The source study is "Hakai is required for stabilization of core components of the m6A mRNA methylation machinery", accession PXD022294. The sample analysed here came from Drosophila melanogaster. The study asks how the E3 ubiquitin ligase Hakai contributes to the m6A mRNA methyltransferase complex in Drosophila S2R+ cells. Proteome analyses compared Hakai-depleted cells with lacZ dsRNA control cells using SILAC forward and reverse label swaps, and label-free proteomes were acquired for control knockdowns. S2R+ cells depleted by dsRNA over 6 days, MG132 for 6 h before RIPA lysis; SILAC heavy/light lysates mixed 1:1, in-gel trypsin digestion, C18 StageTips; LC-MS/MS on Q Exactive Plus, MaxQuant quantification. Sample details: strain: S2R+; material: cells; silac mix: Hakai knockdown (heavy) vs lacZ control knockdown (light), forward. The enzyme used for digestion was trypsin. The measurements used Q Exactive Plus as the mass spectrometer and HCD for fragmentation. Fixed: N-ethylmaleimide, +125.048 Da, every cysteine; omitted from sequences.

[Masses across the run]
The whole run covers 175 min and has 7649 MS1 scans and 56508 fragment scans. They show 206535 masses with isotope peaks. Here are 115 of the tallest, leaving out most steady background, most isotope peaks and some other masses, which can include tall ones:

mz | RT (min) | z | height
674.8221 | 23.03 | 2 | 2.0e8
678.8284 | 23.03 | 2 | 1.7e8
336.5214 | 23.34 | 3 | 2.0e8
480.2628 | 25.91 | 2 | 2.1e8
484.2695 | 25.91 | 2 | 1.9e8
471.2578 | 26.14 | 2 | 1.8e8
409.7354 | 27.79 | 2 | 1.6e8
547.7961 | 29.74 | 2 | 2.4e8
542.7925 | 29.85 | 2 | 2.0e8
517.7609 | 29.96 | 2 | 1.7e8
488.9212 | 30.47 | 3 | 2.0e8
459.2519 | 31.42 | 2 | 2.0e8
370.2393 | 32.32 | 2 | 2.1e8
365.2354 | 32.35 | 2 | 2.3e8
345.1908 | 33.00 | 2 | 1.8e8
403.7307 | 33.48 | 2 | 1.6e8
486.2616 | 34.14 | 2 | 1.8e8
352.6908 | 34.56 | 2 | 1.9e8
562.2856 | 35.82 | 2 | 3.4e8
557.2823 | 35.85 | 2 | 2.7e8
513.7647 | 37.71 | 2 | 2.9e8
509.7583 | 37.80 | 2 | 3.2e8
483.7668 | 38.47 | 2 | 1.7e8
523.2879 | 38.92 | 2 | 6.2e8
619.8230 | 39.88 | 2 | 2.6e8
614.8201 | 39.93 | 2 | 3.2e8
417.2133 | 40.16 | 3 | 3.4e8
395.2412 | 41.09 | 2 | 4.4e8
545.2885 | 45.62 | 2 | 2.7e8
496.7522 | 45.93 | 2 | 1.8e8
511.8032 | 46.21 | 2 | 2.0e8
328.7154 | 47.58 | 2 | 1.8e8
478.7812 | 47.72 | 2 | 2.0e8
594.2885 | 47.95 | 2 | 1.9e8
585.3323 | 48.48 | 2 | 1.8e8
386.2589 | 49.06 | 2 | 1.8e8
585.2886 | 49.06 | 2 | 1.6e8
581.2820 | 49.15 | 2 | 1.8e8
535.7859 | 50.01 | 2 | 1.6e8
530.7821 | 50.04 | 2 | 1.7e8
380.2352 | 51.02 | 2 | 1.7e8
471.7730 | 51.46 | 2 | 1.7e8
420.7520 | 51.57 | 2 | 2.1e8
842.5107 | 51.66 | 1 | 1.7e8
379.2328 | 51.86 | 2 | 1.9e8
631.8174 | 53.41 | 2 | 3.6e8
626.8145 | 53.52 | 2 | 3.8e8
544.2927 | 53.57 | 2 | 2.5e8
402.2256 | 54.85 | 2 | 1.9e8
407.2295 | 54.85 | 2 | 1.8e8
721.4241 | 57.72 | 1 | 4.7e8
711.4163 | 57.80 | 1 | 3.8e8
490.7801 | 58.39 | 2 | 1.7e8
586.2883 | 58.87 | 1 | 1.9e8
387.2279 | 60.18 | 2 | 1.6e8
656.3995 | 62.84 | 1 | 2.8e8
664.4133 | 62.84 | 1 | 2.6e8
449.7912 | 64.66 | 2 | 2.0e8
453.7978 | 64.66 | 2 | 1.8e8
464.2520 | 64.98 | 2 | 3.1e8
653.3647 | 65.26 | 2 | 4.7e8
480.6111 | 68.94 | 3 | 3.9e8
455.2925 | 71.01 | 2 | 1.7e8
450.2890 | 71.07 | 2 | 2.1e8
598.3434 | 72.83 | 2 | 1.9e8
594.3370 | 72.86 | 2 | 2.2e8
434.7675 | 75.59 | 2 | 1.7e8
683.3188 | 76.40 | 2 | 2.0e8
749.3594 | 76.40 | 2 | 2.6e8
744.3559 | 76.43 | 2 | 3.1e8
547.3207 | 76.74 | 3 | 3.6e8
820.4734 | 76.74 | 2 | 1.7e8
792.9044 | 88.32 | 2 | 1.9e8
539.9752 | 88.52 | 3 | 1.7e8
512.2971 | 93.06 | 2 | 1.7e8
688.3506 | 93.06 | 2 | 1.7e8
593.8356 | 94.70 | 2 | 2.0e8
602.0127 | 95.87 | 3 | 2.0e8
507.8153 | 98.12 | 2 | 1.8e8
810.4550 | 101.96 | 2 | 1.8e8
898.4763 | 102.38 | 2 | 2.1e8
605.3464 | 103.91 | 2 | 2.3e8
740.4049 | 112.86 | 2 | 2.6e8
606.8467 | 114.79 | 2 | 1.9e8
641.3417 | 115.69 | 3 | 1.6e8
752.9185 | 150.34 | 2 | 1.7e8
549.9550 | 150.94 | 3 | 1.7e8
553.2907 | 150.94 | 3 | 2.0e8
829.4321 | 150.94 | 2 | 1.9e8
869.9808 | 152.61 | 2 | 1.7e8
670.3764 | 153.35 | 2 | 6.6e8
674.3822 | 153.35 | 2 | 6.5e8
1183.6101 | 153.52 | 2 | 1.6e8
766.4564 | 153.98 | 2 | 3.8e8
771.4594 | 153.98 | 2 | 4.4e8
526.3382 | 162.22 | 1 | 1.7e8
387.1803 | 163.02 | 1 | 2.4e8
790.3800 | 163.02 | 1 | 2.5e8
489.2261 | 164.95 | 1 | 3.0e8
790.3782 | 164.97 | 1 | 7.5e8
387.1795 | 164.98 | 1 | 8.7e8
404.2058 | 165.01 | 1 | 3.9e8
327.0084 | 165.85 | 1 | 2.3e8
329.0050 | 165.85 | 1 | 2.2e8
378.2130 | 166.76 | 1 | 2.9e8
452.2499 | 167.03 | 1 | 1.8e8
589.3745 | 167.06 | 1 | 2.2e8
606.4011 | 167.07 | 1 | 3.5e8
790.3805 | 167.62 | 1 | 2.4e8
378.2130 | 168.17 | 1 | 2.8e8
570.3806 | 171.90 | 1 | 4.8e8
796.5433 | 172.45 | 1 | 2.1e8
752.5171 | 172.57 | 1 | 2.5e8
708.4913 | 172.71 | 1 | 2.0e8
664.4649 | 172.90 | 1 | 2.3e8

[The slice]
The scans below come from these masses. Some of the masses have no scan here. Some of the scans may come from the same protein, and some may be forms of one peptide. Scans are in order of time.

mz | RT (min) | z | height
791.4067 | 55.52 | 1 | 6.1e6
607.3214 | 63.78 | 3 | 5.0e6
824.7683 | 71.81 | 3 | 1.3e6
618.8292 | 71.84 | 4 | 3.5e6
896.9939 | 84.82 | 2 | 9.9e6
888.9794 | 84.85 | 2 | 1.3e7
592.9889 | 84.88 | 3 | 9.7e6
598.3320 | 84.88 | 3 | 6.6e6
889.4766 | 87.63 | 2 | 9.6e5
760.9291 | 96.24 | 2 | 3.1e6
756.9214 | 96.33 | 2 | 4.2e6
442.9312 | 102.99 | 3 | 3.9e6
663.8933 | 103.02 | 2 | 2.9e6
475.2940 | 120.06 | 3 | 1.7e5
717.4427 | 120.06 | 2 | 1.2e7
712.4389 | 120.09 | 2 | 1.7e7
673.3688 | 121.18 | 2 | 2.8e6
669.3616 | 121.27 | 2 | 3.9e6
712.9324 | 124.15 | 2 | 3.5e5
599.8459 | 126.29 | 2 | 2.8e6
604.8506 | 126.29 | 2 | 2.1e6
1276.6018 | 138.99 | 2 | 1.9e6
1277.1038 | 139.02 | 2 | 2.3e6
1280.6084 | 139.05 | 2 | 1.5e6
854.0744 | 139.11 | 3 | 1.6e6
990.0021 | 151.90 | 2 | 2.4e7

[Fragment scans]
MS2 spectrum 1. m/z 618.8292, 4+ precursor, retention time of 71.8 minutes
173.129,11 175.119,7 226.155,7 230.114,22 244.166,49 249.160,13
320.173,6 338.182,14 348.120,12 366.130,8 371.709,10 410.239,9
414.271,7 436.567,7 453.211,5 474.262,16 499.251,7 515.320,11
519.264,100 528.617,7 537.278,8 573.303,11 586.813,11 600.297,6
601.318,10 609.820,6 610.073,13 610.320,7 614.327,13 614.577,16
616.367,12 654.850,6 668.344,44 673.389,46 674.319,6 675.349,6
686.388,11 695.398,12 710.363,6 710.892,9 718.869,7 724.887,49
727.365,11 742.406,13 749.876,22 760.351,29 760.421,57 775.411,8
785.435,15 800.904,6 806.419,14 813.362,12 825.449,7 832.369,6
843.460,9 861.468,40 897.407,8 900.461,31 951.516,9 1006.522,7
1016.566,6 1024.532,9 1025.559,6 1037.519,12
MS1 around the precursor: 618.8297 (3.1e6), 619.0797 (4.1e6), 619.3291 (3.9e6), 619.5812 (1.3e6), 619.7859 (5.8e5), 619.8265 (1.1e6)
Matches:
#1 TQVNHHDKLVYIYTSGTTGLPK [very high, 99%]
Peak annotations: 244.166 y2 +PK; 414.271 y4 +GL; 515.320 y5 +T; 616.367 y6 +T; 673.389 y7 +G; 760.421 y8 +S; 861.468 y9 +T; 1024.532 y10 +Y; 230.114 b2 +TQ; 832.369 b7; 537.278 b9^2+ +KL; 586.813 b10^2+ +V; 668.344 b11^2+ +Y; 724.887 b12^2+ +I; 806.419 b13^2+ +Y; 900.461 b15^2+ +TS; 226.155 y2-H2O; 249.160 y5-H2O^2+; 742.406 y8-H2O; 371.709 y8-H2O^2+; 843.460 y9-H2O; 1006.522 y10-H2O; 614.327 prec-H2O^4+; 614.577 prec-NH3^4+
Probable co-eluting peptide: SIHDAICVVR/2 at m/z 619.32, with 175.119 y1; 338.182 b3; 453.211 b4; 601.318 y4; 785.435 y6; 1037.519 y8

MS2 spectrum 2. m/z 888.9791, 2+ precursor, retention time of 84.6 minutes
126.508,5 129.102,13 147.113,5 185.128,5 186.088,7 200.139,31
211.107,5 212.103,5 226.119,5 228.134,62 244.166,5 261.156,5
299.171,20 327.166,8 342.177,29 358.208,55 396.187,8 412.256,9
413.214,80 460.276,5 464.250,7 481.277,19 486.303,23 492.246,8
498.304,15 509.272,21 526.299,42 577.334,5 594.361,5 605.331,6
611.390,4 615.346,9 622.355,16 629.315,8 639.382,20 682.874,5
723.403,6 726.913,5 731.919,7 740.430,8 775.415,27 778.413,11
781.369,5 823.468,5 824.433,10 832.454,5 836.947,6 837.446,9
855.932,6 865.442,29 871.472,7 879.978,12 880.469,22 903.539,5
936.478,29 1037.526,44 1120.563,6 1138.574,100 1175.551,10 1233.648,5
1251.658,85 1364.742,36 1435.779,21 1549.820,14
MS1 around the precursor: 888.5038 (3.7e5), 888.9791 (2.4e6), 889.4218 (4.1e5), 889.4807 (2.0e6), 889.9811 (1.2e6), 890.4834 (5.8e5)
Matches:
#1 NLNALLTTASYEKPNK [very high, 99%]
Peak annotations: 147.113 y1 +K; 261.156 y2 +N; 358.208 y3 +P; 486.303 y4 +K; 615.346 y5 +E; 778.413 y6 +Y; 865.442 y7 +S; 936.478 y8 +A; 1037.526 y9 +T; 1138.574 y10 +T; 1251.658 y11 +L; 1364.742 y12 +L; 682.874 y12^2+; 1435.779 y13 +A; 1549.820 y14 +N; 775.415 y14^2+; 228.134 b2 +NL; 342.177 b3 +N; 413.214 b4 +A; 526.299 b5 +L; 639.382 b6 +L; 740.430 b7 +T; 129.102 y1-H2O; 1120.563 y10-H2O; 1233.648 y11-H2O; 211.107 b2-NH3; 396.187 b4-NH3; 509.272 b5-NH3; 622.355 b6-NH3; 723.403 b7-NH3; 823.468 b8-H2O; 200.139 a2; 498.304 a5; 611.390 a6; 879.978 prec-H2O^2+; 880.469 prec-NH3^2+; 185.128 internal-AL; 186.088 internal-NA; 212.103 internal-PN; 299.171 internal-LNA; 412.256 internal-LNAL

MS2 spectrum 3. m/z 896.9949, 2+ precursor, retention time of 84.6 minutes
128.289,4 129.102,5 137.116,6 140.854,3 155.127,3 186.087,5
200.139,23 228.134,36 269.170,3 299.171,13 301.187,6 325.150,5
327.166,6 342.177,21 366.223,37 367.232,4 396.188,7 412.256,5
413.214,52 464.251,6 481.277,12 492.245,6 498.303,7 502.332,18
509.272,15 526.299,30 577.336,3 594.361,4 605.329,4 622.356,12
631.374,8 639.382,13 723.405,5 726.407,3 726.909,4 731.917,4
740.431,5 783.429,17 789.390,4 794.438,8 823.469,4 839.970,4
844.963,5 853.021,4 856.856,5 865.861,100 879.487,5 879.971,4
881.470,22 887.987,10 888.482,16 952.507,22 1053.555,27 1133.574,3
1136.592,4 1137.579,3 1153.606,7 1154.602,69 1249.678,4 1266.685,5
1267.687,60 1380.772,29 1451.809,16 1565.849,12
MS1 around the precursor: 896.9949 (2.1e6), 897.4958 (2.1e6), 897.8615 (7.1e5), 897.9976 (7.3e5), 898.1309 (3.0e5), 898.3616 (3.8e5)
Against scan 2, this peptide measures about 16.03 Da heavier. The peaks in common include scan 2's b2, b3, b4, b5, b6 and b7. Shifted by that mass: scan 2's y4 to 502.332, y5 to 631.374, y6 to 794.438, y7 to 881.470, y8 to 952.507.
Matches:
#1 NLNALLTTASYEK(+8.01)PNK(+8.01) [very high, 99%]
Peak annotations: 155.127 y1 +K(+8.01); 269.170 y2 +N; 366.223 y3 +P; 502.332 y4 +K(+8.01); 631.374 y5 +E; 794.438 y6 +Y; 881.470 y7 +S; 952.507 y8 +A; 1053.555 y9 +T; 1154.602 y10 +T; 1267.687 y11 +L; 1380.772 y12 +L; 1451.809 y13 +A; 726.407 y13^2+; 1565.849 y14 +N; 783.429 y14^2+; 839.970 y15^2+ +L; 228.134 b2 +NL; 342.177 b3 +N; 413.214 b4 +A; 526.299 b5 +L; 639.382 b6 +L; 740.431 b7 +T; 137.116 y1-H2O; 1136.592 y10-H2O; 1137.579 y10-NH3; 1249.678 y11-H2O; 325.150 b3-NH3; 396.188 b4-NH3; 509.272 b5-NH3; 622.356 b6-NH3; 723.405 b7-NH3; 823.469 b8-H2O; 200.139 a2; 498.303 a5; 887.987 prec-H2O^2+; 888.482 prec-NH3^2+; 186.087 internal-NA; 299.171 internal-LNA; 412.256 internal-LNAL; 726.909 y13^2+ isotope

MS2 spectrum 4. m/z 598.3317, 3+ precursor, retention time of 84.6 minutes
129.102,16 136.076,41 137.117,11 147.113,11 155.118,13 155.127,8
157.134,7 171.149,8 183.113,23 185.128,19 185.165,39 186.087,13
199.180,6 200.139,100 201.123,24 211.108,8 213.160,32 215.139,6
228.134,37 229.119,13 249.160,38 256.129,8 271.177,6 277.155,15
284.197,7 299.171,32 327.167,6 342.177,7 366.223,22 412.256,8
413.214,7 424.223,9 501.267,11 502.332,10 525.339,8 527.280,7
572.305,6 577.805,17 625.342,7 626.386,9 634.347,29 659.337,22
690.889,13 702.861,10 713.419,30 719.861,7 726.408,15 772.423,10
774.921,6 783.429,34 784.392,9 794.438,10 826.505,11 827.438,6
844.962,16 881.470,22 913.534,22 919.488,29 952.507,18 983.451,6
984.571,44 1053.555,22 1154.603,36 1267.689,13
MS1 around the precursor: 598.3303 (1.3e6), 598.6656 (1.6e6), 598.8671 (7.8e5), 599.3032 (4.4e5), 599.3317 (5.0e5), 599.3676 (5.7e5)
Same neutral mass as scan 3, at another charge and at about the same time. Recurring here: that scan's y6, y7, y8, y9, y10, y11, y13^2+ and y14^2+.
Matches:
#1 NLNALLTTASYEK(+8.01)PNK(+8.01) [very high, 99%]
Peak annotations: 155.127 y1 +K(+8.01); 366.223 y3 +PN; 502.332 y4 +K(+8.01); 794.438 y6 +YE; 881.470 y7 +S; 952.507 y8 +A; 1053.555 y9 +T; 527.280 y9^2+; 1154.603 y10 +T; 577.805 y10^2+; 1267.689 y11 +L; 634.347 y11^2+; 690.889 y12^2+ +L; 726.408 y13^2+ +A; 783.429 y14^2+ +N; 228.134 b2 +NL; 342.177 b3 +N; 413.214 b4 +A; 137.117 y1-H2O; 625.342 y11-H2O^2+; 774.921 y14-NH3^2+; 211.108 b2-NH3; 200.139 a2; 157.134 internal-AL-CO; 185.128 internal-AL; 186.087 internal-NA; 215.139 internal-LT; 299.171 internal-LNA; 412.256 internal-LNAL; 136.076 Imm-Y

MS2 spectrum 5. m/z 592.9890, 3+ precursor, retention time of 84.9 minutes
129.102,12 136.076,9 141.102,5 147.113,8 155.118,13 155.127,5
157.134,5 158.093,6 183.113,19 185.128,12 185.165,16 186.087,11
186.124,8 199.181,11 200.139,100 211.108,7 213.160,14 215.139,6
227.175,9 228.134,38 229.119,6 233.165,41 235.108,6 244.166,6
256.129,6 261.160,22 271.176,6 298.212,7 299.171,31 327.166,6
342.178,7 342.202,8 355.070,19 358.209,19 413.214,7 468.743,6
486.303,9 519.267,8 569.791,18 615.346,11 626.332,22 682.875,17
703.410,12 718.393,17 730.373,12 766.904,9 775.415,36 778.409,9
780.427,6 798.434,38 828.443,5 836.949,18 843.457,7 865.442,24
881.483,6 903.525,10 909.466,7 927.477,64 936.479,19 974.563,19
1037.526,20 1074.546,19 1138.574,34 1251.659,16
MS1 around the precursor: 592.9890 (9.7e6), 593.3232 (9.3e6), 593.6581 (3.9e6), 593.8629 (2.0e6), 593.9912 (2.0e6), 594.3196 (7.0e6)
The same neutral mass as scan 2, at another charge and at about the same time. Shared peaks include that scan's y6, y7, y8, y9, y10, y11, y12^2+ and y14^2+.
Matches:
#1 NLNALLTTASYEKPNK [very high, 99%]
Peak annotations: 147.113 y1 +K; 358.209 y3 +PN; 486.303 y4 +K; 615.346 y5 +E; 778.409 y6 +Y; 865.442 y7 +S; 936.479 y8 +A; 468.743 y8^2+; 1037.526 y9 +T; 519.267 y9^2+; 1138.574 y10 +T; 569.791 y10^2+; 1251.659 y11 +L; 626.332 y11^2+; 682.875 y12^2+ +L; 718.393 y13^2+ +A; 775.415 y14^2+ +N; 228.134 b2 +NL; 342.178 b3 +N; 413.214 b4 +A; 129.102 y1-H2O; 299.171 y5-H2O^2+; 766.904 y14-NH3^2+; 211.108 b2-NH3; 200.139 a2; 157.134 internal-AL-CO; 158.093 internal-NA-CO; 185.128 internal-AL; 186.087 internal-NA; 199.181 internal-LL-CO; 215.139 internal-LT; 227.175 internal-LL; 298.212 internal-ALL; 136.076 Imm-Y

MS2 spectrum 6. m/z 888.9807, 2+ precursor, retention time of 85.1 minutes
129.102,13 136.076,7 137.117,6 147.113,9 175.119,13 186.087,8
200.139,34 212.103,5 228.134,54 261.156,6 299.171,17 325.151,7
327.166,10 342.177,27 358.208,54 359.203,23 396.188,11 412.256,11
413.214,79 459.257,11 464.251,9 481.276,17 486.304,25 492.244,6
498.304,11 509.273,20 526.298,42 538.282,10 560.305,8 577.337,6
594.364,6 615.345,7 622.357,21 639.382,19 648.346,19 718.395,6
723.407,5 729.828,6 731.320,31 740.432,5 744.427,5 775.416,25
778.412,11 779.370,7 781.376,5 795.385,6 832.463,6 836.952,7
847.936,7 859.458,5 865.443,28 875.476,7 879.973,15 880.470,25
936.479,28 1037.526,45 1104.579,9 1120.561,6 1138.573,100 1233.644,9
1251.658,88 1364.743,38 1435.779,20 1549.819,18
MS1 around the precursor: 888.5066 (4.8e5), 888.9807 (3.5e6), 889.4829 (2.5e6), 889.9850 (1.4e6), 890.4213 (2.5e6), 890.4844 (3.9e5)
Same neutral mass as scan 5, in a different charge state and at about the same time. Shared peaks include that scan's y6, y7, y8, y9, y10, y11, y13^2+ and y14^2+.
Matches:
#1 NLNALLTTASYEKPNK [very high, 99%]
Peak annotations: 147.113 y1 +K; 261.156 y2 +N; 358.208 y3 +P; 486.304 y4 +K; 615.345 y5 +E; 778.412 y6 +Y; 865.443 y7 +S; 936.479 y8 +A; 1037.526 y9 +T; 1138.573 y10 +T; 1251.658 y11 +L; 1364.743 y12 +L; 1435.779 y13 +A; 718.395 y13^2+; 1549.819 y14 +N; 775.416 y14^2+; 228.134 b2 +NL; 342.177 b3 +N; 413.214 b4 +A; 526.298 b5 +L; 639.382 b6 +L; 740.432 b7 +T; 129.102 y1-H2O; 1120.561 y10-H2O; 1233.644 y11-H2O; 325.151 b3-NH3; 396.188 b4-NH3; 509.273 b5-NH3; 622.357 b6-NH3; 723.407 b7-NH3; 200.139 a2; 498.304 a5; 879.973 prec-H2O^2+; 880.470 prec-NH3^2+; 186.087 internal-NA; 212.103 internal-PN; 299.171 internal-LNA; 412.256 internal-LNAL; 136.076 Imm-Y

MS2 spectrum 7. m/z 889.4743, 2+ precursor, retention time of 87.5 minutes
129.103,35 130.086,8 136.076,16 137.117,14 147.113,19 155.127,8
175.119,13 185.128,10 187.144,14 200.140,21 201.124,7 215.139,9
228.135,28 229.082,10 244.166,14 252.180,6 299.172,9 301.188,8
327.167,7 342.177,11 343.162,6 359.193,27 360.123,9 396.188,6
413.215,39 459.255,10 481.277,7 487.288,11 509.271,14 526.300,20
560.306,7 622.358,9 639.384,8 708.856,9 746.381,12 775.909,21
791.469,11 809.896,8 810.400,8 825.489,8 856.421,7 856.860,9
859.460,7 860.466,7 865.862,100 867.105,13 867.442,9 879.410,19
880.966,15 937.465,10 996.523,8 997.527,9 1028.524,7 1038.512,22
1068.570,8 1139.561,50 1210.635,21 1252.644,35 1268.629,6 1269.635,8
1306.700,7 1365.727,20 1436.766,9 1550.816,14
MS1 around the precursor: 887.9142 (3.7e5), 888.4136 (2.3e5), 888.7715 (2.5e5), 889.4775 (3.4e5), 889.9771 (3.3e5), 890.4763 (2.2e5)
Compared with scan 6, this peptide measures about 0.99 Da heavier. The peaks in common include scan 6's b2, b3, b4, b5, b6 and y1. Shifted by that mass: that scan's y3 to 359.193, y4 to 487.288, y8 to 937.465, y9 to 1038.512, y10 to 1139.561.
Matches:
#1 NLNALLTTASYEKPN(+0.98)K [very high, 98%]
Peak annotations: 147.113 y1 +K; 359.193 y3 +PN(+0.98); 487.288 y4 +K; 937.465 y8; 1038.512 y9 +T; 1139.561 y10 +T; 1252.644 y11 +L; 1365.727 y12 +L; 1436.766 y13 +A; 1550.816 y14 +N; 775.909 y14^2+; 228.135 b2 +NL; 342.177 b3 +N; 413.215 b4 +A; 526.300 b5 +L; 639.384 b6 +L; 129.103 y1-H2O; 130.086 y1-NH3; 396.188 b4-NH3; 509.271 b5-NH3; 622.358 b6-NH3; 200.140 a2; 880.966 prec-NH3^2+; 185.128 internal-AL; 187.144 internal-LT-CO; 215.139 internal-LT; 299.172 internal-LNA; 136.076 Imm-Y

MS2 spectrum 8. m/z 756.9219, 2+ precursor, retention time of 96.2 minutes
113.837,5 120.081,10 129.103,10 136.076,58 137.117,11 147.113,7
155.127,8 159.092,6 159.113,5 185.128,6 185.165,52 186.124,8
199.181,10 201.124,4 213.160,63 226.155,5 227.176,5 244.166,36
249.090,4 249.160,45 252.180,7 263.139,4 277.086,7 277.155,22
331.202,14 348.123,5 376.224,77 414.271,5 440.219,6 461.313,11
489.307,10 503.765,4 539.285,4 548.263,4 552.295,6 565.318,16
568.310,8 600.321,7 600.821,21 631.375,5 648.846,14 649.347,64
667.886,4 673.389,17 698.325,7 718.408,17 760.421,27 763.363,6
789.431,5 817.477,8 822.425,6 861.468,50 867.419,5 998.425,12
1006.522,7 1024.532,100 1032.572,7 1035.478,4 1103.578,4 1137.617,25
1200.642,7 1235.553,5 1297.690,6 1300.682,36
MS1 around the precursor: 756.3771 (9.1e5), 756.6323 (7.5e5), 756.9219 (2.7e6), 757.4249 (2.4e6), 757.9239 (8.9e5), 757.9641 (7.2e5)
Compared with scan 1, this peptide measures about 959.46 Da lighter. Shared peaks include scan 1's y2, y4, y7, y8, y9 and y10.
Matches:
#1 LVYIYTSGTTGLPK [very high, 99%]
Peak annotations: 147.113 y1 +K; 244.166 y2 +P; 414.271 y4 +GL; 673.389 y7 +GTT; 760.421 y8 +S; 861.468 y9 +T; 1024.532 y10 +Y; 1137.617 y11 +I; 1300.682 y12 +Y; 213.160 b2 +LV; 376.224 b3 +Y; 489.307 b4 +I; 129.103 y1-H2O; 226.155 y2-H2O; 1006.522 y10-H2O; 503.765 y10-H2O^2+; 185.165 a2; 461.313 a4; 249.160 internal-YI-CO; 263.139 internal-VY; 277.155 internal-YI; 440.219 internal-YIY; 539.285 internal-VYIY; 136.076 Imm-Y

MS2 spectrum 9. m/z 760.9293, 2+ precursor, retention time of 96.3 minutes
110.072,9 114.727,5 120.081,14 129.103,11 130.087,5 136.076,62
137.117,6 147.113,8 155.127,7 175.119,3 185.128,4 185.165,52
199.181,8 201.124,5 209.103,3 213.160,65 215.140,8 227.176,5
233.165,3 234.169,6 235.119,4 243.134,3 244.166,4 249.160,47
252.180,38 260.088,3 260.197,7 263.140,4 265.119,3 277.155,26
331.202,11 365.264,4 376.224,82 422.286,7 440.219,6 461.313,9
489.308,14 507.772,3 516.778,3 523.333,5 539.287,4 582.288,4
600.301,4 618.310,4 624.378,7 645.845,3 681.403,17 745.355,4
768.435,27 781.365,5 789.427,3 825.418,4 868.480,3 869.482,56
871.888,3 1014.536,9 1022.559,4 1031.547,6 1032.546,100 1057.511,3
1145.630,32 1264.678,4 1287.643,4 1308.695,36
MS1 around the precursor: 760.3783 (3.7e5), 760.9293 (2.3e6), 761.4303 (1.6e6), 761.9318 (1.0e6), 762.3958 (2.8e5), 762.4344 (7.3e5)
Relative to scan 8, this peptide measures about 8.01 Da heavier. The peaks in common include scan 8's b2, b3 and b4. Shifted by that mass: that scan's y1 to 155.127, y2 to 252.180, y4 to 422.286, y7 to 681.403, y8 to 768.435.
Matches:
#1 LVYIYTSGTTGLPK(+8.01) [very high, 99%]
Peak annotations: 155.127 y1 +K(+8.01); 252.180 y2 +P; 365.264 y3 +L; 422.286 y4 +G; 523.333 y5 +T; 624.378 y6 +T; 681.403 y7 +G; 768.435 y8 +S; 869.482 y9 +T; 1032.546 y10 +Y; 516.778 y10^2+; 1145.630 y11 +I; 1308.695 y12 +Y; 213.160 b2 +LV; 376.224 b3 +Y; 489.308 b4 +I; 137.117 y1-H2O; 234.169 y2-H2O; 1014.536 y10-H2O; 507.772 y10-H2O^2+; 645.845 y12-H2O^2+; 185.165 a2; 461.313 a4; 249.160 internal-YI-CO; 263.140 internal-VY; 265.119 internal-YT; 277.155 internal-YI; 440.219 internal-YIY; 539.287 internal-VYIY; 136.076 Imm-Y

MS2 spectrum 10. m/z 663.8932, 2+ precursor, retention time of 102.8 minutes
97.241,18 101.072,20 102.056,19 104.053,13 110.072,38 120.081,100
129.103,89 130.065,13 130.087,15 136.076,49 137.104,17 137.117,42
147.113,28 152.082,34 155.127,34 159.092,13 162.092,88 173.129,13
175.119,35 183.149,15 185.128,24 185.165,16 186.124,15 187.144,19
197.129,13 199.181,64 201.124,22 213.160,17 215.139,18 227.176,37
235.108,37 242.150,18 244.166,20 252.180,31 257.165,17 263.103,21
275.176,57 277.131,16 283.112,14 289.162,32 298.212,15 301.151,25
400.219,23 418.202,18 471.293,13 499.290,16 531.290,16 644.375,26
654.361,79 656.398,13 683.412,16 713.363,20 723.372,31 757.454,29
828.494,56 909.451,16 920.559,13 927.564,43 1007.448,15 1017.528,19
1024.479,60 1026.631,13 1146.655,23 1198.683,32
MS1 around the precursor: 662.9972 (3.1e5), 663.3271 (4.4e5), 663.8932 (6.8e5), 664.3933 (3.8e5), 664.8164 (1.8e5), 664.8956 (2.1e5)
Matches:
#1 KGDVVALLLENR [very high, 99%]
Peak annotations: 175.119 y1 +R; 289.162 y2 +N; 418.202 y3 +E; 531.290 y4 +L; 644.375 y5 +L; 757.454 y6 +L; 828.494 y7 +A; 927.564 y8 +V; 1026.631 y9 +V; 1198.683 y11 +GD; 186.124 b2 +KG; 301.151 b3 +D; 400.219 b4 +V; 499.290 b5 +V; 683.412 b7 +AL; 471.293 a5; 298.212 internal-ALL; 102.056 Imm-E

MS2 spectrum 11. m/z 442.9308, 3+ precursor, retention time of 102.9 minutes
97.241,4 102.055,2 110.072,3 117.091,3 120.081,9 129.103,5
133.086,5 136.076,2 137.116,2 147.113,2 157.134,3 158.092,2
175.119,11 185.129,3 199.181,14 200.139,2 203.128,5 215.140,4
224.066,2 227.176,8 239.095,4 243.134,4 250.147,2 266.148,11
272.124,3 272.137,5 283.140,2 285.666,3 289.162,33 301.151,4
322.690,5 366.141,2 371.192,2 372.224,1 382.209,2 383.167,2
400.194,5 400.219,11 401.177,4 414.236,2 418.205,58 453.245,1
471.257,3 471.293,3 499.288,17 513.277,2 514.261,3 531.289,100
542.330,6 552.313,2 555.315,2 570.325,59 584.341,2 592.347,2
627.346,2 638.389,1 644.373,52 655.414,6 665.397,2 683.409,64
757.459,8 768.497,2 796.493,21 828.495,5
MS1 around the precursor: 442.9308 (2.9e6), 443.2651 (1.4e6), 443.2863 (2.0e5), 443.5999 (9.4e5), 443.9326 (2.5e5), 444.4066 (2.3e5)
Same neutral mass as scan 10, at another charge and at about the same time. Recurring here: scan 10's b7, y1, y2, y3, y4, y5, y6 and y7.
Matches:
#1 KGDVVALLLENR [very high, 99%]
Peak annotations: 175.119 y1 +R; 289.162 y2 +N; 418.205 y3 +E; 531.289 y4 +L; 266.148 y4^2+; 644.373 y5 +L; 322.690 y5^2+; 757.459 y6 +L; 828.495 y7 +A; 301.151 b3 +KGD; 400.219 b4 +V; 499.288 b5 +V; 250.147 b5^2+; 570.325 b6 +A; 285.666 b6^2+; 683.409 b7 +L; 796.493 b8 +L; 158.092 y1-NH3; 272.137 y2-NH3; 400.194 y3-H2O; 401.177 y3-NH3; 513.277 y4-H2O; 514.261 y4-NH3; 627.346 y5-NH3; 283.140 b3-H2O; 382.209 b4-H2O; 552.313 b6-H2O; 665.397 b7-H2O; 372.224 a4; 471.293 a5; 542.330 a6; 655.414 a7; 768.497 a8; 157.134 internal-AL-CO; 185.129 internal-AL; 199.181 internal-LL-CO; 215.140 internal-LE-CO; 227.176 internal-LL; 243.134 internal-LE; 272.124 internal-GDV; 371.192 internal-GDVV; 102.055 Imm-E

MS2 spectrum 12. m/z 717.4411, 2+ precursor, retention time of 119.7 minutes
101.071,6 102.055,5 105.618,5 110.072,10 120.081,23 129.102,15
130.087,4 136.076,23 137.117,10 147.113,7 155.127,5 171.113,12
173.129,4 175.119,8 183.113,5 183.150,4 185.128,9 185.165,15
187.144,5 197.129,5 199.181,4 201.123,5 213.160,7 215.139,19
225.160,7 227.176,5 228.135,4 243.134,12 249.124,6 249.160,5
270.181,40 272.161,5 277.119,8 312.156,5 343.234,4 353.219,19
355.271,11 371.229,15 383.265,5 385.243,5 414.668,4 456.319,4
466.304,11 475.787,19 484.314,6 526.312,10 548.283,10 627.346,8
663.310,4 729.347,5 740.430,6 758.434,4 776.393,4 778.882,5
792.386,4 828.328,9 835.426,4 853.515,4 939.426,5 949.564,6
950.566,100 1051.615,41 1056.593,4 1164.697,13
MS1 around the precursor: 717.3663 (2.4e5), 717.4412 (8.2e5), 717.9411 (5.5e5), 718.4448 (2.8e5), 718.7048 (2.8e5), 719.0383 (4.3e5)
Matches:
#1 IGVITPLINTNLR(+10.01) [very high, 99%]
Peak annotations: 185.128 y1 +R(+10.01); 627.346 y5; 740.430 y6 +I; 853.515 y7 +L; 950.566 y8 +P; 475.787 y8^2+; 1051.615 y9 +T; 526.312 y9^2+; 1164.697 y10 +I; 171.113 b2 +IG; 270.181 b3 +V; 383.265 b4 +I; 484.314 b5 +T; 466.304 b5-H2O; 355.271 a4; 456.319 a5; 185.165 internal-VI-CO; 187.144 internal-IT-CO; 197.129 internal-IT-H2O; 199.181 internal-LI-CO; 213.160 internal-VI; 215.139 internal-IT; 227.176 internal-LI; 228.135 internal-IN; 371.229 internal-GVIT

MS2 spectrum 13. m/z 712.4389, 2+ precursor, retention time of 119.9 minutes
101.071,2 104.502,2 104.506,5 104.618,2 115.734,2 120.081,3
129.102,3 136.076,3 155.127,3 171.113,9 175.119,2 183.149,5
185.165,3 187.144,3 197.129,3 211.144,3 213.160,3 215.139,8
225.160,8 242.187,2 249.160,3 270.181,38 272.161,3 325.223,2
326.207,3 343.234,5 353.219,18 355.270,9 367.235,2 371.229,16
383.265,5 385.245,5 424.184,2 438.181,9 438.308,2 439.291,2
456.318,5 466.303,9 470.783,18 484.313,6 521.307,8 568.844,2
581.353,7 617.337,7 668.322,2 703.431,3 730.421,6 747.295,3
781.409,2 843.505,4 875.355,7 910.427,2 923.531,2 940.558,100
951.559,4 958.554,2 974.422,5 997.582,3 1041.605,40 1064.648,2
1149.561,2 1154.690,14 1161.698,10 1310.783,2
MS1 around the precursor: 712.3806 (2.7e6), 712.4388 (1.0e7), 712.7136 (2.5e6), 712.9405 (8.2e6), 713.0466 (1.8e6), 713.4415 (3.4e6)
Relative to scan 12, the neutral mass is about 10.00 Da lighter. The peaks in common include that scan's b2, b3, b4 and b5. Moved by the same mass: that scan's y1 to 175.119, y5 to 617.337, y6 to 730.421, y7 to 843.505, y8 to 940.558.
Matches:
#1 IGVITPLINTNLR [very high, 99%]
Peak annotations: 175.119 y1 +R; 617.337 y5; 730.421 y6 +I; 843.505 y7 +L; 940.558 y8 +P; 470.783 y8^2+; 1041.605 y9 +T; 521.307 y9^2+; 1154.690 y10 +I; 1310.783 y12 +GV; 171.113 b2 +IG; 270.181 b3 +V; 383.265 b4 +I; 484.313 b5 +T; 923.531 y8-NH3; 568.844 y10-H2O^2+; 466.303 b5-H2O; 242.187 a3; 355.270 a4; 456.318 a5; 703.431 prec-H2O^2+; 183.149 internal-PL-CO; 185.165 internal-VI-CO; 187.144 internal-IT-CO; 197.129 internal-IT-H2O; 211.144 internal-PL; 213.160 internal-VI; 215.139 internal-IT; 371.229 internal-GVIT

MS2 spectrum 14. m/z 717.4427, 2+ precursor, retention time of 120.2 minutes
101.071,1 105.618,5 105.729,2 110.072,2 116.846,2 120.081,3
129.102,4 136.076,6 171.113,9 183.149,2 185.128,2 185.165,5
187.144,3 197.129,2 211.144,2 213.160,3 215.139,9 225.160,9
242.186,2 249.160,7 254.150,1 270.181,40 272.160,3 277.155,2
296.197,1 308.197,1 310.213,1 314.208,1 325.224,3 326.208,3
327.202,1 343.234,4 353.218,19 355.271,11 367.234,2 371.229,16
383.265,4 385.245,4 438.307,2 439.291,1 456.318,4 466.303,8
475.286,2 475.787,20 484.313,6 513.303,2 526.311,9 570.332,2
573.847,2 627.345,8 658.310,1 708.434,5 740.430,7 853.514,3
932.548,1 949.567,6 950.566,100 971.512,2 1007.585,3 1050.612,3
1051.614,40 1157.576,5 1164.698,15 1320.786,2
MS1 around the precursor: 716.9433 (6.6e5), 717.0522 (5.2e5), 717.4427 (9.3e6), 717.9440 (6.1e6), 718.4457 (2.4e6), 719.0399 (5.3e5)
Same precursor as scan 12 and at about the same time. Shared peaks include that scan's y5, y6, y7, y8, y8^2+, y9, y9^2+ and y10.
Matches:
#1 IGVITPLINTNLR(+10.01) [very high, 99%]
Peak annotations: 185.128 y1 +R(+10.01); 513.303 y4 +TNL; 627.345 y5 +N; 740.430 y6 +I; 853.514 y7 +L; 950.566 y8 +P; 475.787 y8^2+; 1051.614 y9 +T; 526.311 y9^2+; 1164.698 y10 +I; 1320.786 y12 +GV; 171.113 b2 +IG; 270.181 b3 +V; 383.265 b4 +I; 484.313 b5 +T; 932.548 y8-H2O; 573.847 y10-H2O^2+; 466.303 b5-H2O; 242.186 a3; 355.271 a4; 456.318 a5; 708.434 prec-H2O^2+; 183.149 internal-PL-CO; 185.165 internal-VI-CO; 187.144 internal-IT-CO; 197.129 internal-IT-H2O; 211.144 internal-PL; 213.160 internal-VI; 215.139 internal-IT; 296.197 internal-VIT-H2O; 314.208 internal-VIT; 371.229 internal-GVIT

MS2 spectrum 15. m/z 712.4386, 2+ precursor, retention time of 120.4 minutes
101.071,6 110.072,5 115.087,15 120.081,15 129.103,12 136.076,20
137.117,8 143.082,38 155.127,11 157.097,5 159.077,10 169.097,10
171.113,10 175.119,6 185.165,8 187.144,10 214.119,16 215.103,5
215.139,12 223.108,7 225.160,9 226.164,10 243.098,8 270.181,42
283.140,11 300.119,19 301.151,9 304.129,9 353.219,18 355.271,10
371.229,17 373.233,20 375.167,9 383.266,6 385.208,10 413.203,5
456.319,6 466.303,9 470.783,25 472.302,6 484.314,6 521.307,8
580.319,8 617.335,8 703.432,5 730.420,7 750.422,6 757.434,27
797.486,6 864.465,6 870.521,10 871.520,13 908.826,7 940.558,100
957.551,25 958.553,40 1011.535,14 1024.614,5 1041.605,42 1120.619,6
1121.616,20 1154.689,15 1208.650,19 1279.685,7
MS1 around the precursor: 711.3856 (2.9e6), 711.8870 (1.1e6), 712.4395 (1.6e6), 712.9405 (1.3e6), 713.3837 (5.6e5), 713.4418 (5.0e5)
Same precursor as scan 13 and at about the same time. The peaks in common include scan 13's y1, y5, y6, y8, y8^2+, y9, y9^2+ and y10.
Matches:
#1 IGVITPLINTNLR [very high, 99%]
Peak annotations: 175.119 y1 +R; 617.335 y5; 730.420 y6 +I; 940.558 y8 +PL; 470.783 y8^2+; 1041.605 y9 +T; 521.307 y9^2+; 1154.689 y10 +I; 171.113 b2 +IG; 270.181 b3 +V; 383.266 b4 +I; 484.314 b5 +T; 466.303 b5-H2O; 355.271 a4; 456.319 a5; 703.432 prec-H2O^2+; 371.229 internal-GVIT

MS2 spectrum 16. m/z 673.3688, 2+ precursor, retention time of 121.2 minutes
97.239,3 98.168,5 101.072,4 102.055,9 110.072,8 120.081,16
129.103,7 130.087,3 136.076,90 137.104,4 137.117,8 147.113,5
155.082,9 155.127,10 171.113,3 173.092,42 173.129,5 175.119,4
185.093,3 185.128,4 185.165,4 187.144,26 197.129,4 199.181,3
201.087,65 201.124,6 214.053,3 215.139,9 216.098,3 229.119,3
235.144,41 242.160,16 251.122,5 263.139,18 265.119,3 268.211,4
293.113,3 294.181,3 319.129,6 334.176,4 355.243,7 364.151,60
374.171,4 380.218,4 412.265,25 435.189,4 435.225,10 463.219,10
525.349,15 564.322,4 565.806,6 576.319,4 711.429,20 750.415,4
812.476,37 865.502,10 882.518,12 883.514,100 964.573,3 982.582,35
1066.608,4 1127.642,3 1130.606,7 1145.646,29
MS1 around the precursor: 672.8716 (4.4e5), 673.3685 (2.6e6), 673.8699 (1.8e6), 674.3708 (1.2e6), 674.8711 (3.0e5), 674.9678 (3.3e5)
Matches:
#1 AEYVATWLGLSK(+8.01) [very high, 99%]
Peak annotations: 155.127 y1 +K(+8.01); 242.160 y2 +S; 355.243 y3 +L; 412.265 y4 +G; 525.349 y5 +L; 711.429 y6 +W; 812.476 y7 +T; 883.514 y8 +A; 982.582 y9 +V; 1145.646 y10 +Y; 201.087 b2 +AE; 364.151 b3 +Y; 463.219 b4 +V; 137.117 y1-H2O; 865.502 y8-H2O; 964.573 y9-H2O; 1127.642 y10-H2O; 564.322 y10-H2O^2+; 173.092 a2; 435.225 a4; 171.113 internal-VA; 173.129 internal-LS-CO; 201.124 internal-LS; 235.144 internal-YV-CO; 263.139 internal-YV; 265.119 internal-EY-CO; 293.113 internal-EY; 334.176 internal-YVA; 102.055 Imm-E; 136.076 Imm-Y

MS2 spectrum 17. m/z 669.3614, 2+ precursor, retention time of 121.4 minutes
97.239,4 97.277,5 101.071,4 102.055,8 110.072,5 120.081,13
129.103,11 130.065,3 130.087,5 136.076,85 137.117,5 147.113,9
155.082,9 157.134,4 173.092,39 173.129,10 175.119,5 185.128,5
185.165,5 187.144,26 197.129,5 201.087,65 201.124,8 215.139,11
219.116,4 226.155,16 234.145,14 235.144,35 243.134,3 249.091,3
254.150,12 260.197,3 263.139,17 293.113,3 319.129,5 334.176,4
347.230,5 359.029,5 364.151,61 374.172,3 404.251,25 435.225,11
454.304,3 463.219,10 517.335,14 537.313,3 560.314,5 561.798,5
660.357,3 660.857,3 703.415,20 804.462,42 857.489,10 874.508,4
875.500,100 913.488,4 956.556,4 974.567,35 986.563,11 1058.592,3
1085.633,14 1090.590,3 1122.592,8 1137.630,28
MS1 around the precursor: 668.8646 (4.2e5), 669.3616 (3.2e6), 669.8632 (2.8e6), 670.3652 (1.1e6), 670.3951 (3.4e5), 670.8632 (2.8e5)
Relative to scan 16, this peptide measures about 8.01 Da lighter. Shared peaks include scan 16's b2, b3 and b4. Shifted by that mass: that scan's y1 to 147.113, y2 to 234.145, y3 to 347.230, y4 to 404.251, y5 to 517.335.
Matches:
#1 AEYVATWLGLSK [very high, 99%]
Peak annotations: 147.113 y1 +K; 234.145 y2 +S; 347.230 y3 +L; 404.251 y4 +G; 517.335 y5 +L; 703.415 y6 +W; 804.462 y7 +T; 875.500 y8 +A; 974.567 y9 +V; 1137.630 y10 +Y; 201.087 b2 +AE; 364.151 b3 +Y; 463.219 b4 +V; 129.103 y1-H2O; 130.087 y1-NH3; 857.489 y8-H2O; 956.556 y9-H2O; 560.314 y10-H2O^2+; 173.092 a2; 435.225 a4; 660.357 prec-H2O^2+; 173.129 internal-LS-CO; 201.124 internal-LS; 235.144 internal-YV-CO; 263.139 internal-YV; 293.113 internal-EY; 334.176 internal-YVA; 102.055 Imm-E; 136.076 Imm-Y; 660.857 prec-H2O^2+ isotope

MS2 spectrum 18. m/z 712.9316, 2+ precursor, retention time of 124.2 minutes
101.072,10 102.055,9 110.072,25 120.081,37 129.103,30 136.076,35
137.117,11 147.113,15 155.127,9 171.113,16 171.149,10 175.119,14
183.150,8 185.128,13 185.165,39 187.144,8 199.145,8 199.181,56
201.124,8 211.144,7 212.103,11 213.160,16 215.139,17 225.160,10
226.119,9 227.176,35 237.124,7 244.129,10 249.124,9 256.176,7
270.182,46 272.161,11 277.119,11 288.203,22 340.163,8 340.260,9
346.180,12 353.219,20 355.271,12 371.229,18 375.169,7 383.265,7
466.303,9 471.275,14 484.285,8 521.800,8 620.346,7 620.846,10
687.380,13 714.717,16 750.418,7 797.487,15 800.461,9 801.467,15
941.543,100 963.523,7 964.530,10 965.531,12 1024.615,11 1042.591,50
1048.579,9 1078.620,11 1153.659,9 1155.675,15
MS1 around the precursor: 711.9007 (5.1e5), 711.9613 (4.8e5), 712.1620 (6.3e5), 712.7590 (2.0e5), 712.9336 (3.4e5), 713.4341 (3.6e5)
Compared with scan 13, this peptide measures about 0.99 Da heavier. Shared peaks include that scan's b2, b3, b4 and y1. Moved by the same mass, divided by the ion's charge: that scan's y8 to 941.543, y8^2+ to 471.275, y9 to 1042.591, y9^2+ to 521.800, y10 to 1155.675.
Matches:
#1 IGVITPLINTN(+0.98)LR [moderate, 70%]
#2 IGVITPLIN(+0.98)TNLR [very low, 25%]
Peak annotations (best match): 175.119 y1 +R; 288.203 y2 +L; 941.543 y8; 471.275 y8^2+; 1042.591 y9 +T; 521.800 y9^2+; 1155.675 y10 +I; 171.113 b2 +IG; 270.182 b3 +V; 383.265 b4 +I; 466.303 b5-H2O; 355.271 a4; 371.229 internal-GVIT

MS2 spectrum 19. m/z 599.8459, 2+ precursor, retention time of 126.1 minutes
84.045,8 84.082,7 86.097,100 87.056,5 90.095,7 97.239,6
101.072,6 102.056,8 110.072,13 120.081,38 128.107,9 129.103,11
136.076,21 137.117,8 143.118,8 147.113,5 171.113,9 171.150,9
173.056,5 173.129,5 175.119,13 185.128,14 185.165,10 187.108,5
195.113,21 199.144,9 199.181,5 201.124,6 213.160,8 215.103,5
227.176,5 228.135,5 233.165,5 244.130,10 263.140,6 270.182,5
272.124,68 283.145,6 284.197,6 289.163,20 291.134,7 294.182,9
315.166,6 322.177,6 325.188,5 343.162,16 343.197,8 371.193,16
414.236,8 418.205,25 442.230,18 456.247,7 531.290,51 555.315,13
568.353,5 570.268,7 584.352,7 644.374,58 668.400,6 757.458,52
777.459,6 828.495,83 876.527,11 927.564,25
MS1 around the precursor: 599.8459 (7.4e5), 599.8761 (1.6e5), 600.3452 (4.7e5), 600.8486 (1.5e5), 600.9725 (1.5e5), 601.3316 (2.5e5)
Relative to scan 11, the neutral mass is about 128.09 Da lighter. Shared peaks include scan 11's y1, y2, y3, y4, y5, y6 and y7. Moved by the same mass: scan 11's b3 to 173.056 (b2 here), b4 to 272.124 (b3 here), b5 to 371.193 (b4 here), b6 to 442.230 (b5 here), b7 to 555.315 (b6 here).
Matches:
#1 GDVVALLLENR [very high, 99%]
Peak annotations: 175.119 y1 +R; 289.163 y2 +N; 418.205 y3 +E; 531.290 y4 +L; 644.374 y5 +L; 757.458 y6 +L; 828.495 y7 +A; 927.564 y8 +V; 173.056 b2 +GD; 272.124 b3 +V; 371.193 b4 +V; 442.230 b5 +A; 555.315 b6 +L; 668.400 b7 +L; 244.130 a3; 343.197 a4; 414.236 a5; 143.118 internal-VA-CO; 171.113 internal-VA; 171.150 internal-VV-CO; 185.128 internal-AL; 187.108 internal-DV-CO; 199.144 internal-VV; 199.181 internal-LL-CO; 215.103 internal-DV; 227.176 internal-LL; 270.182 internal-VVA; 284.197 internal-VAL; 84.045 Imm-E-H2O; 86.097 Imm-L/I; 87.056 Imm-N; 102.056 Imm-E

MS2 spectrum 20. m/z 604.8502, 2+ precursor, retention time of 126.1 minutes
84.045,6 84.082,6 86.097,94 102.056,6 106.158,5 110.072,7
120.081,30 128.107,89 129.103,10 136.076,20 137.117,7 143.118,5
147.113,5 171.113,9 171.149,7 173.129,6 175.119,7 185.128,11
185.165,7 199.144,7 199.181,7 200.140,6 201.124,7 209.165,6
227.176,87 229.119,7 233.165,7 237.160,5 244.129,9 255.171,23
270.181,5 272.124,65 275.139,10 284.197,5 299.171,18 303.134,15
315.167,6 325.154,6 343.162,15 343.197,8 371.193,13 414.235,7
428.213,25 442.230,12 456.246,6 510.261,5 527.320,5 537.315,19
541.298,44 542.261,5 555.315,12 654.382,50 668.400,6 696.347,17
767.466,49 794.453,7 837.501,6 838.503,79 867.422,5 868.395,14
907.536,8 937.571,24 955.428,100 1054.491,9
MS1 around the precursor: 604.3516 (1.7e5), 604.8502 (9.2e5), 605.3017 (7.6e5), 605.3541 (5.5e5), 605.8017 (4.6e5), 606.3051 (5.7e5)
Compared with scan 19, this peptide measures about 10.01 Da heavier. The peaks in common include scan 19's b3, b4, b5, b6 and b7. Moved by the same mass: that scan's y1 to 185.128, y2 to 299.171, y3 to 428.213, y4 to 541.298, y5 to 654.382.
Matches:
#1 GDVVALLLENR(+10.01) [very high, 99%]
Peak annotations: 185.128 y1 +R(+10.01); 299.171 y2 +N; 428.213 y3 +E; 541.298 y4 +L; 654.382 y5 +L; 767.466 y6 +L; 838.503 y7 +A; 937.571 y8 +V; 272.124 b3 +GDV; 371.193 b4 +V; 442.230 b5 +A; 555.315 b6 +L; 668.400 b7 +L; 244.129 a3; 343.197 a4; 414.235 a5; 527.320 a6; 143.118 internal-VA-CO; 171.113 internal-VA; 171.149 internal-VV-CO; 199.144 internal-VV; 199.181 internal-LL-CO; 227.176 internal-LL; 270.181 internal-VVA; 284.197 internal-VAL; 84.045 Imm-E-H2O; 86.097 Imm-L/I; 102.056 Imm-E

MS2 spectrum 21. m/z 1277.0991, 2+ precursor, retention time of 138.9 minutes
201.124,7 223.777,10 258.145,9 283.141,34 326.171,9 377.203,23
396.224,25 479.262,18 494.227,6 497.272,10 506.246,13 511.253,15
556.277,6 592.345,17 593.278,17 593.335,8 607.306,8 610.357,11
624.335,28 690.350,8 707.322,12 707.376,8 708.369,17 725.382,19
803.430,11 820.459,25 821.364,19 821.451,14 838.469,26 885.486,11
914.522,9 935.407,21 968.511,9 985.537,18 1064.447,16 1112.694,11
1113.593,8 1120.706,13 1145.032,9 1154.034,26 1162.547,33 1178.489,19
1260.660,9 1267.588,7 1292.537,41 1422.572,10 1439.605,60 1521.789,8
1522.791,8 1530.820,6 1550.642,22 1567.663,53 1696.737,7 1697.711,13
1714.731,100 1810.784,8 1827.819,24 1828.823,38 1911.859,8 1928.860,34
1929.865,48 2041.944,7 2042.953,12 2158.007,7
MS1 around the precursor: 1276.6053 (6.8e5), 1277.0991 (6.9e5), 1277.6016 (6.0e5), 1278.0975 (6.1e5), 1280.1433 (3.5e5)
Matches:
#1 DLPANLTLFQFNNENNNSETEK as its M+1 isotope [very high, 99%]
Peak annotations: 377.203 y3 +TEK; 506.246 y4 +E; 593.278 y5 +S; 707.322 y6 +N; 821.364 y7 +N; 935.407 y8 +N; 1064.447 y9 +E; 1178.489 y10 +N; 1292.537 y11 +N; 1439.605 y12 +F; 1567.663 y13 +Q; 1714.731 y14 +F; 1827.819 y15 +L; 1928.860 y16 +T; 2041.944 y17 +L; 1162.547 y20^2+ +PAN; 326.171 b3 +DLP; 511.253 b5 +AN; 624.335 b6 +L; 725.382 b7 +T; 838.469 b8 +L; 985.537 b9 +F; 1113.593 b10 +Q; 1260.660 b11 +F; 258.145 y2-H2O; 1422.572 y12-NH3; 1550.642 y13-NH3; 1697.711 y14-NH3; 1810.784 y15-NH3; 1154.034 y20-NH3^2+; 494.227 b5-NH3; 607.306 b6-NH3; 707.376 b7-H2O; 820.459 b8-H2O; 968.511 b9-NH3; 201.124 a2; 1267.588 prec-H2O^2+; 283.141 internal-PAN; 396.224 internal-LPAN; 497.272 internal-PANLT; 610.357 internal-PANLTL; 1828.823 y15 isotope; 1929.865 y16 isotope; 2042.953 y17 isotope

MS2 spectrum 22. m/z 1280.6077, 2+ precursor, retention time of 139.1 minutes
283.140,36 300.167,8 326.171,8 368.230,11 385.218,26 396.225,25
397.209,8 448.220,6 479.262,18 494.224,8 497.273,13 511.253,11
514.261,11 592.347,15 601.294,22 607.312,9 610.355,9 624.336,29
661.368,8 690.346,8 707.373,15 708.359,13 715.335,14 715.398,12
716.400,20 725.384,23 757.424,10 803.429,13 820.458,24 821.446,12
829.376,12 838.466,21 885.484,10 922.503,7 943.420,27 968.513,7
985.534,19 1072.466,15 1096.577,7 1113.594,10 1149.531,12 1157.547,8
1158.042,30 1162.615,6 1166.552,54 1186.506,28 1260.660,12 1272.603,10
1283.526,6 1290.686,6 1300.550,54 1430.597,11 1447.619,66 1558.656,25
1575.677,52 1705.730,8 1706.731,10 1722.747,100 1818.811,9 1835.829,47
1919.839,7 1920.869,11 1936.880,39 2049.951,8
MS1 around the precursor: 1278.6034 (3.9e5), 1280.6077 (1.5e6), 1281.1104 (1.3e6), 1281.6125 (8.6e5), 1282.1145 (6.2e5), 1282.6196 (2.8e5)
Matches:
#1 DLPANLTLFQFNNENNNSETEK(+8.01) [very high, 99%]
Peak annotations: 385.218 y3 +TEK(+8.01); 514.261 y4 +E; 601.294 y5 +S; 715.335 y6 +N; 829.376 y7 +N; 943.420 y8 +N; 1072.466 y9 +E; 1186.506 y10 +N; 1300.550 y11 +N; 1447.619 y12 +F; 1575.677 y13 +Q; 1722.747 y14 +F; 1835.829 y15 +L; 1936.880 y16 +T; 2049.951 y17 +L; 1166.552 y20^2+ +PAN; 326.171 b3 +DLP; 397.209 b4 +A; 511.253 b5 +N; 624.336 b6 +L; 725.384 b7 +T; 838.466 b8 +L; 985.534 b9 +F; 1113.594 b10 +Q; 1260.660 b11 +F; 1283.526 y11-NH3; 1430.597 y12-NH3; 1558.656 y13-NH3; 1705.730 y14-NH3; 1818.811 y15-NH3; 1919.839 y16-NH3; 1157.547 y20-H2O^2+; 1158.042 y20-NH3^2+; 494.224 b5-NH3; 607.312 b6-NH3; 707.373 b7-H2O; 708.359 b7-NH3; 820.458 b8-H2O; 821.446 b8-NH3; 968.513 b9-NH3; 1096.577 b10-NH3; 283.140 internal-PAN; 396.225 internal-LPAN; 497.273 internal-PANLT; 610.355 internal-PANLTL; 1706.731 y14-NH3 isotope

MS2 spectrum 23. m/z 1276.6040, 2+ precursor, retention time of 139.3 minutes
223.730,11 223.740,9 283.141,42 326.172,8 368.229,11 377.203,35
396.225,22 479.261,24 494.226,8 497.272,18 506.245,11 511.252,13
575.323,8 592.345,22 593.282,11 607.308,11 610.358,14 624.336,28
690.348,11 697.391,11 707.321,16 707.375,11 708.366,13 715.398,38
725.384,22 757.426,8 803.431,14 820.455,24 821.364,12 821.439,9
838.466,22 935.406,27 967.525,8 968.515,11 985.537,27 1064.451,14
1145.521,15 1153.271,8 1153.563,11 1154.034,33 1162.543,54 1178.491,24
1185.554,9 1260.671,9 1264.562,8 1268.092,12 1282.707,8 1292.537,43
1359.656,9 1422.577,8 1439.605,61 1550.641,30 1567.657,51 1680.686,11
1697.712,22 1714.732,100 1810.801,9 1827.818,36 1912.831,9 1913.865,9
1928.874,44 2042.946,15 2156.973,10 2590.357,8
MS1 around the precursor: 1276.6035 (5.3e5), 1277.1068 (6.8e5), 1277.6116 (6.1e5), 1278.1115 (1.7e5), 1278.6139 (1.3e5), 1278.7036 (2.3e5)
Against scan 22, the neutral mass is about 8.01 Da lighter. Recurring here: scan 22's b3, b5, b6, b7, b8, b9 and b11. Shifted by that mass: that scan's y3 to 377.203, y4 to 506.245, y5 to 593.282, y6 to 707.321, y7 to 821.364.
Matches:
#1 DLPANLTLFQFNNENNNSETEK [very high, 99%]
Peak annotations: 377.203 y3 +TEK; 506.245 y4 +E; 593.282 y5 +S; 707.321 y6 +N; 821.364 y7 +N; 935.406 y8 +N; 1064.451 y9 +E; 1178.491 y10 +N; 1292.537 y11 +N; 1439.605 y12 +F; 1567.657 y13 +Q; 1714.732 y14 +F; 1827.818 y15 +L; 1928.874 y16 +T; 1162.543 y20^2+; 326.172 b3 +DLP; 511.252 b5 +AN; 624.336 b6 +L; 725.384 b7 +T; 838.466 b8 +L; 985.537 b9 +F; 1260.671 b11 +QF; 1422.577 y12-NH3; 1550.641 y13-NH3; 1697.712 y14-NH3; 1810.801 y15-NH3; 1154.034 y20-NH3^2+; 494.226 b5-NH3; 607.308 b6-NH3; 707.375 b7-H2O; 820.455 b8-H2O; 821.439 b8-NH3; 967.525 b9-H2O; 968.515 b9-NH3; 697.391 a7; 1268.092 prec-NH3^2+; 283.141 internal-PAN; 396.225 internal-LPAN; 497.272 internal-PANLT; 610.358 internal-PANLTL

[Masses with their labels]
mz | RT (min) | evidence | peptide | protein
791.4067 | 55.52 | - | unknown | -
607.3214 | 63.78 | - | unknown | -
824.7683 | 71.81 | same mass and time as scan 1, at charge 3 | TQVNHHDKLVYIYTSGTTGLPK | Fatp1
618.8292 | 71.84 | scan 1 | TQVNHHDKLVYIYTSGTTGLPK | Fatp1
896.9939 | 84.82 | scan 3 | NLNALLTTASYEK(+8.01)PNK(+8.01) | Fatp1
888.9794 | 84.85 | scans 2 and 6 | NLNALLTTASYEKPNK | Fatp1
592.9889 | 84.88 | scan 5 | NLNALLTTASYEKPNK | Fatp1
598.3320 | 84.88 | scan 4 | NLNALLTTASYEK(+8.01)PNK(+8.01) | Fatp1
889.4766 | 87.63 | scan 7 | NLNALLTTASYEKPN(+0.98)K | Fatp1
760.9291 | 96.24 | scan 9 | LVYIYTSGTTGLPK(+8.01) | Fatp1
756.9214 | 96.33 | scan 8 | LVYIYTSGTTGLPK | Fatp1
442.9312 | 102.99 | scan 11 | KGDVVALLLENR | Fatp1
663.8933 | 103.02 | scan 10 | KGDVVALLLENR | Fatp1
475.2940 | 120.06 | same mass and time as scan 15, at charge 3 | IGVITPLINTNLR | Fatp1
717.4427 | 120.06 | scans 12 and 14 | IGVITPLINTNLR(+10.01) | Fatp1
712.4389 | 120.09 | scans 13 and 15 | IGVITPLINTNLR | Fatp1
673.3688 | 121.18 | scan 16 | AEYVATWLGLSK(+8.01) | Fatp1
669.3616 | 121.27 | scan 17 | AEYVATWLGLSK | Fatp1
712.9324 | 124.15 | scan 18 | IGVITPLINTN(+0.98)LR (site uncertain) | Fatp1
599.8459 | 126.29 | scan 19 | GDVVALLLENR | Fatp1
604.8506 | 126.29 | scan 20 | GDVVALLLENR(+10.01) | Fatp1
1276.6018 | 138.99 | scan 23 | DLPANLTLFQFNNENNNSETEK | Fatp1
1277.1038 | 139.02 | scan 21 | DLPANLTLFQFNNENNNSETEK as its M+1 isotope | Fatp1
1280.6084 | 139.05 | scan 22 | DLPANLTLFQFNNENNNSETEK(+8.01) | Fatp1
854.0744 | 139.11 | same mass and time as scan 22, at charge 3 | DLPANLTLFQFNNENNNSETEK(+8.01) | Fatp1
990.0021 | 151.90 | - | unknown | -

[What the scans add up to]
- Scans 1, 2, 3, 4, 5, 6, 7, 8, 9, 10, 11, 12, 13, 14, 15, 16, 17, 18, 19, 20, 21, 22 and 23: 8 peptides of long-chain-fatty-acid--CoA ligase (Fatp1, E1JHE4). These scans cover residues 225-261, 293-314 and 321-358 of its 746 residues.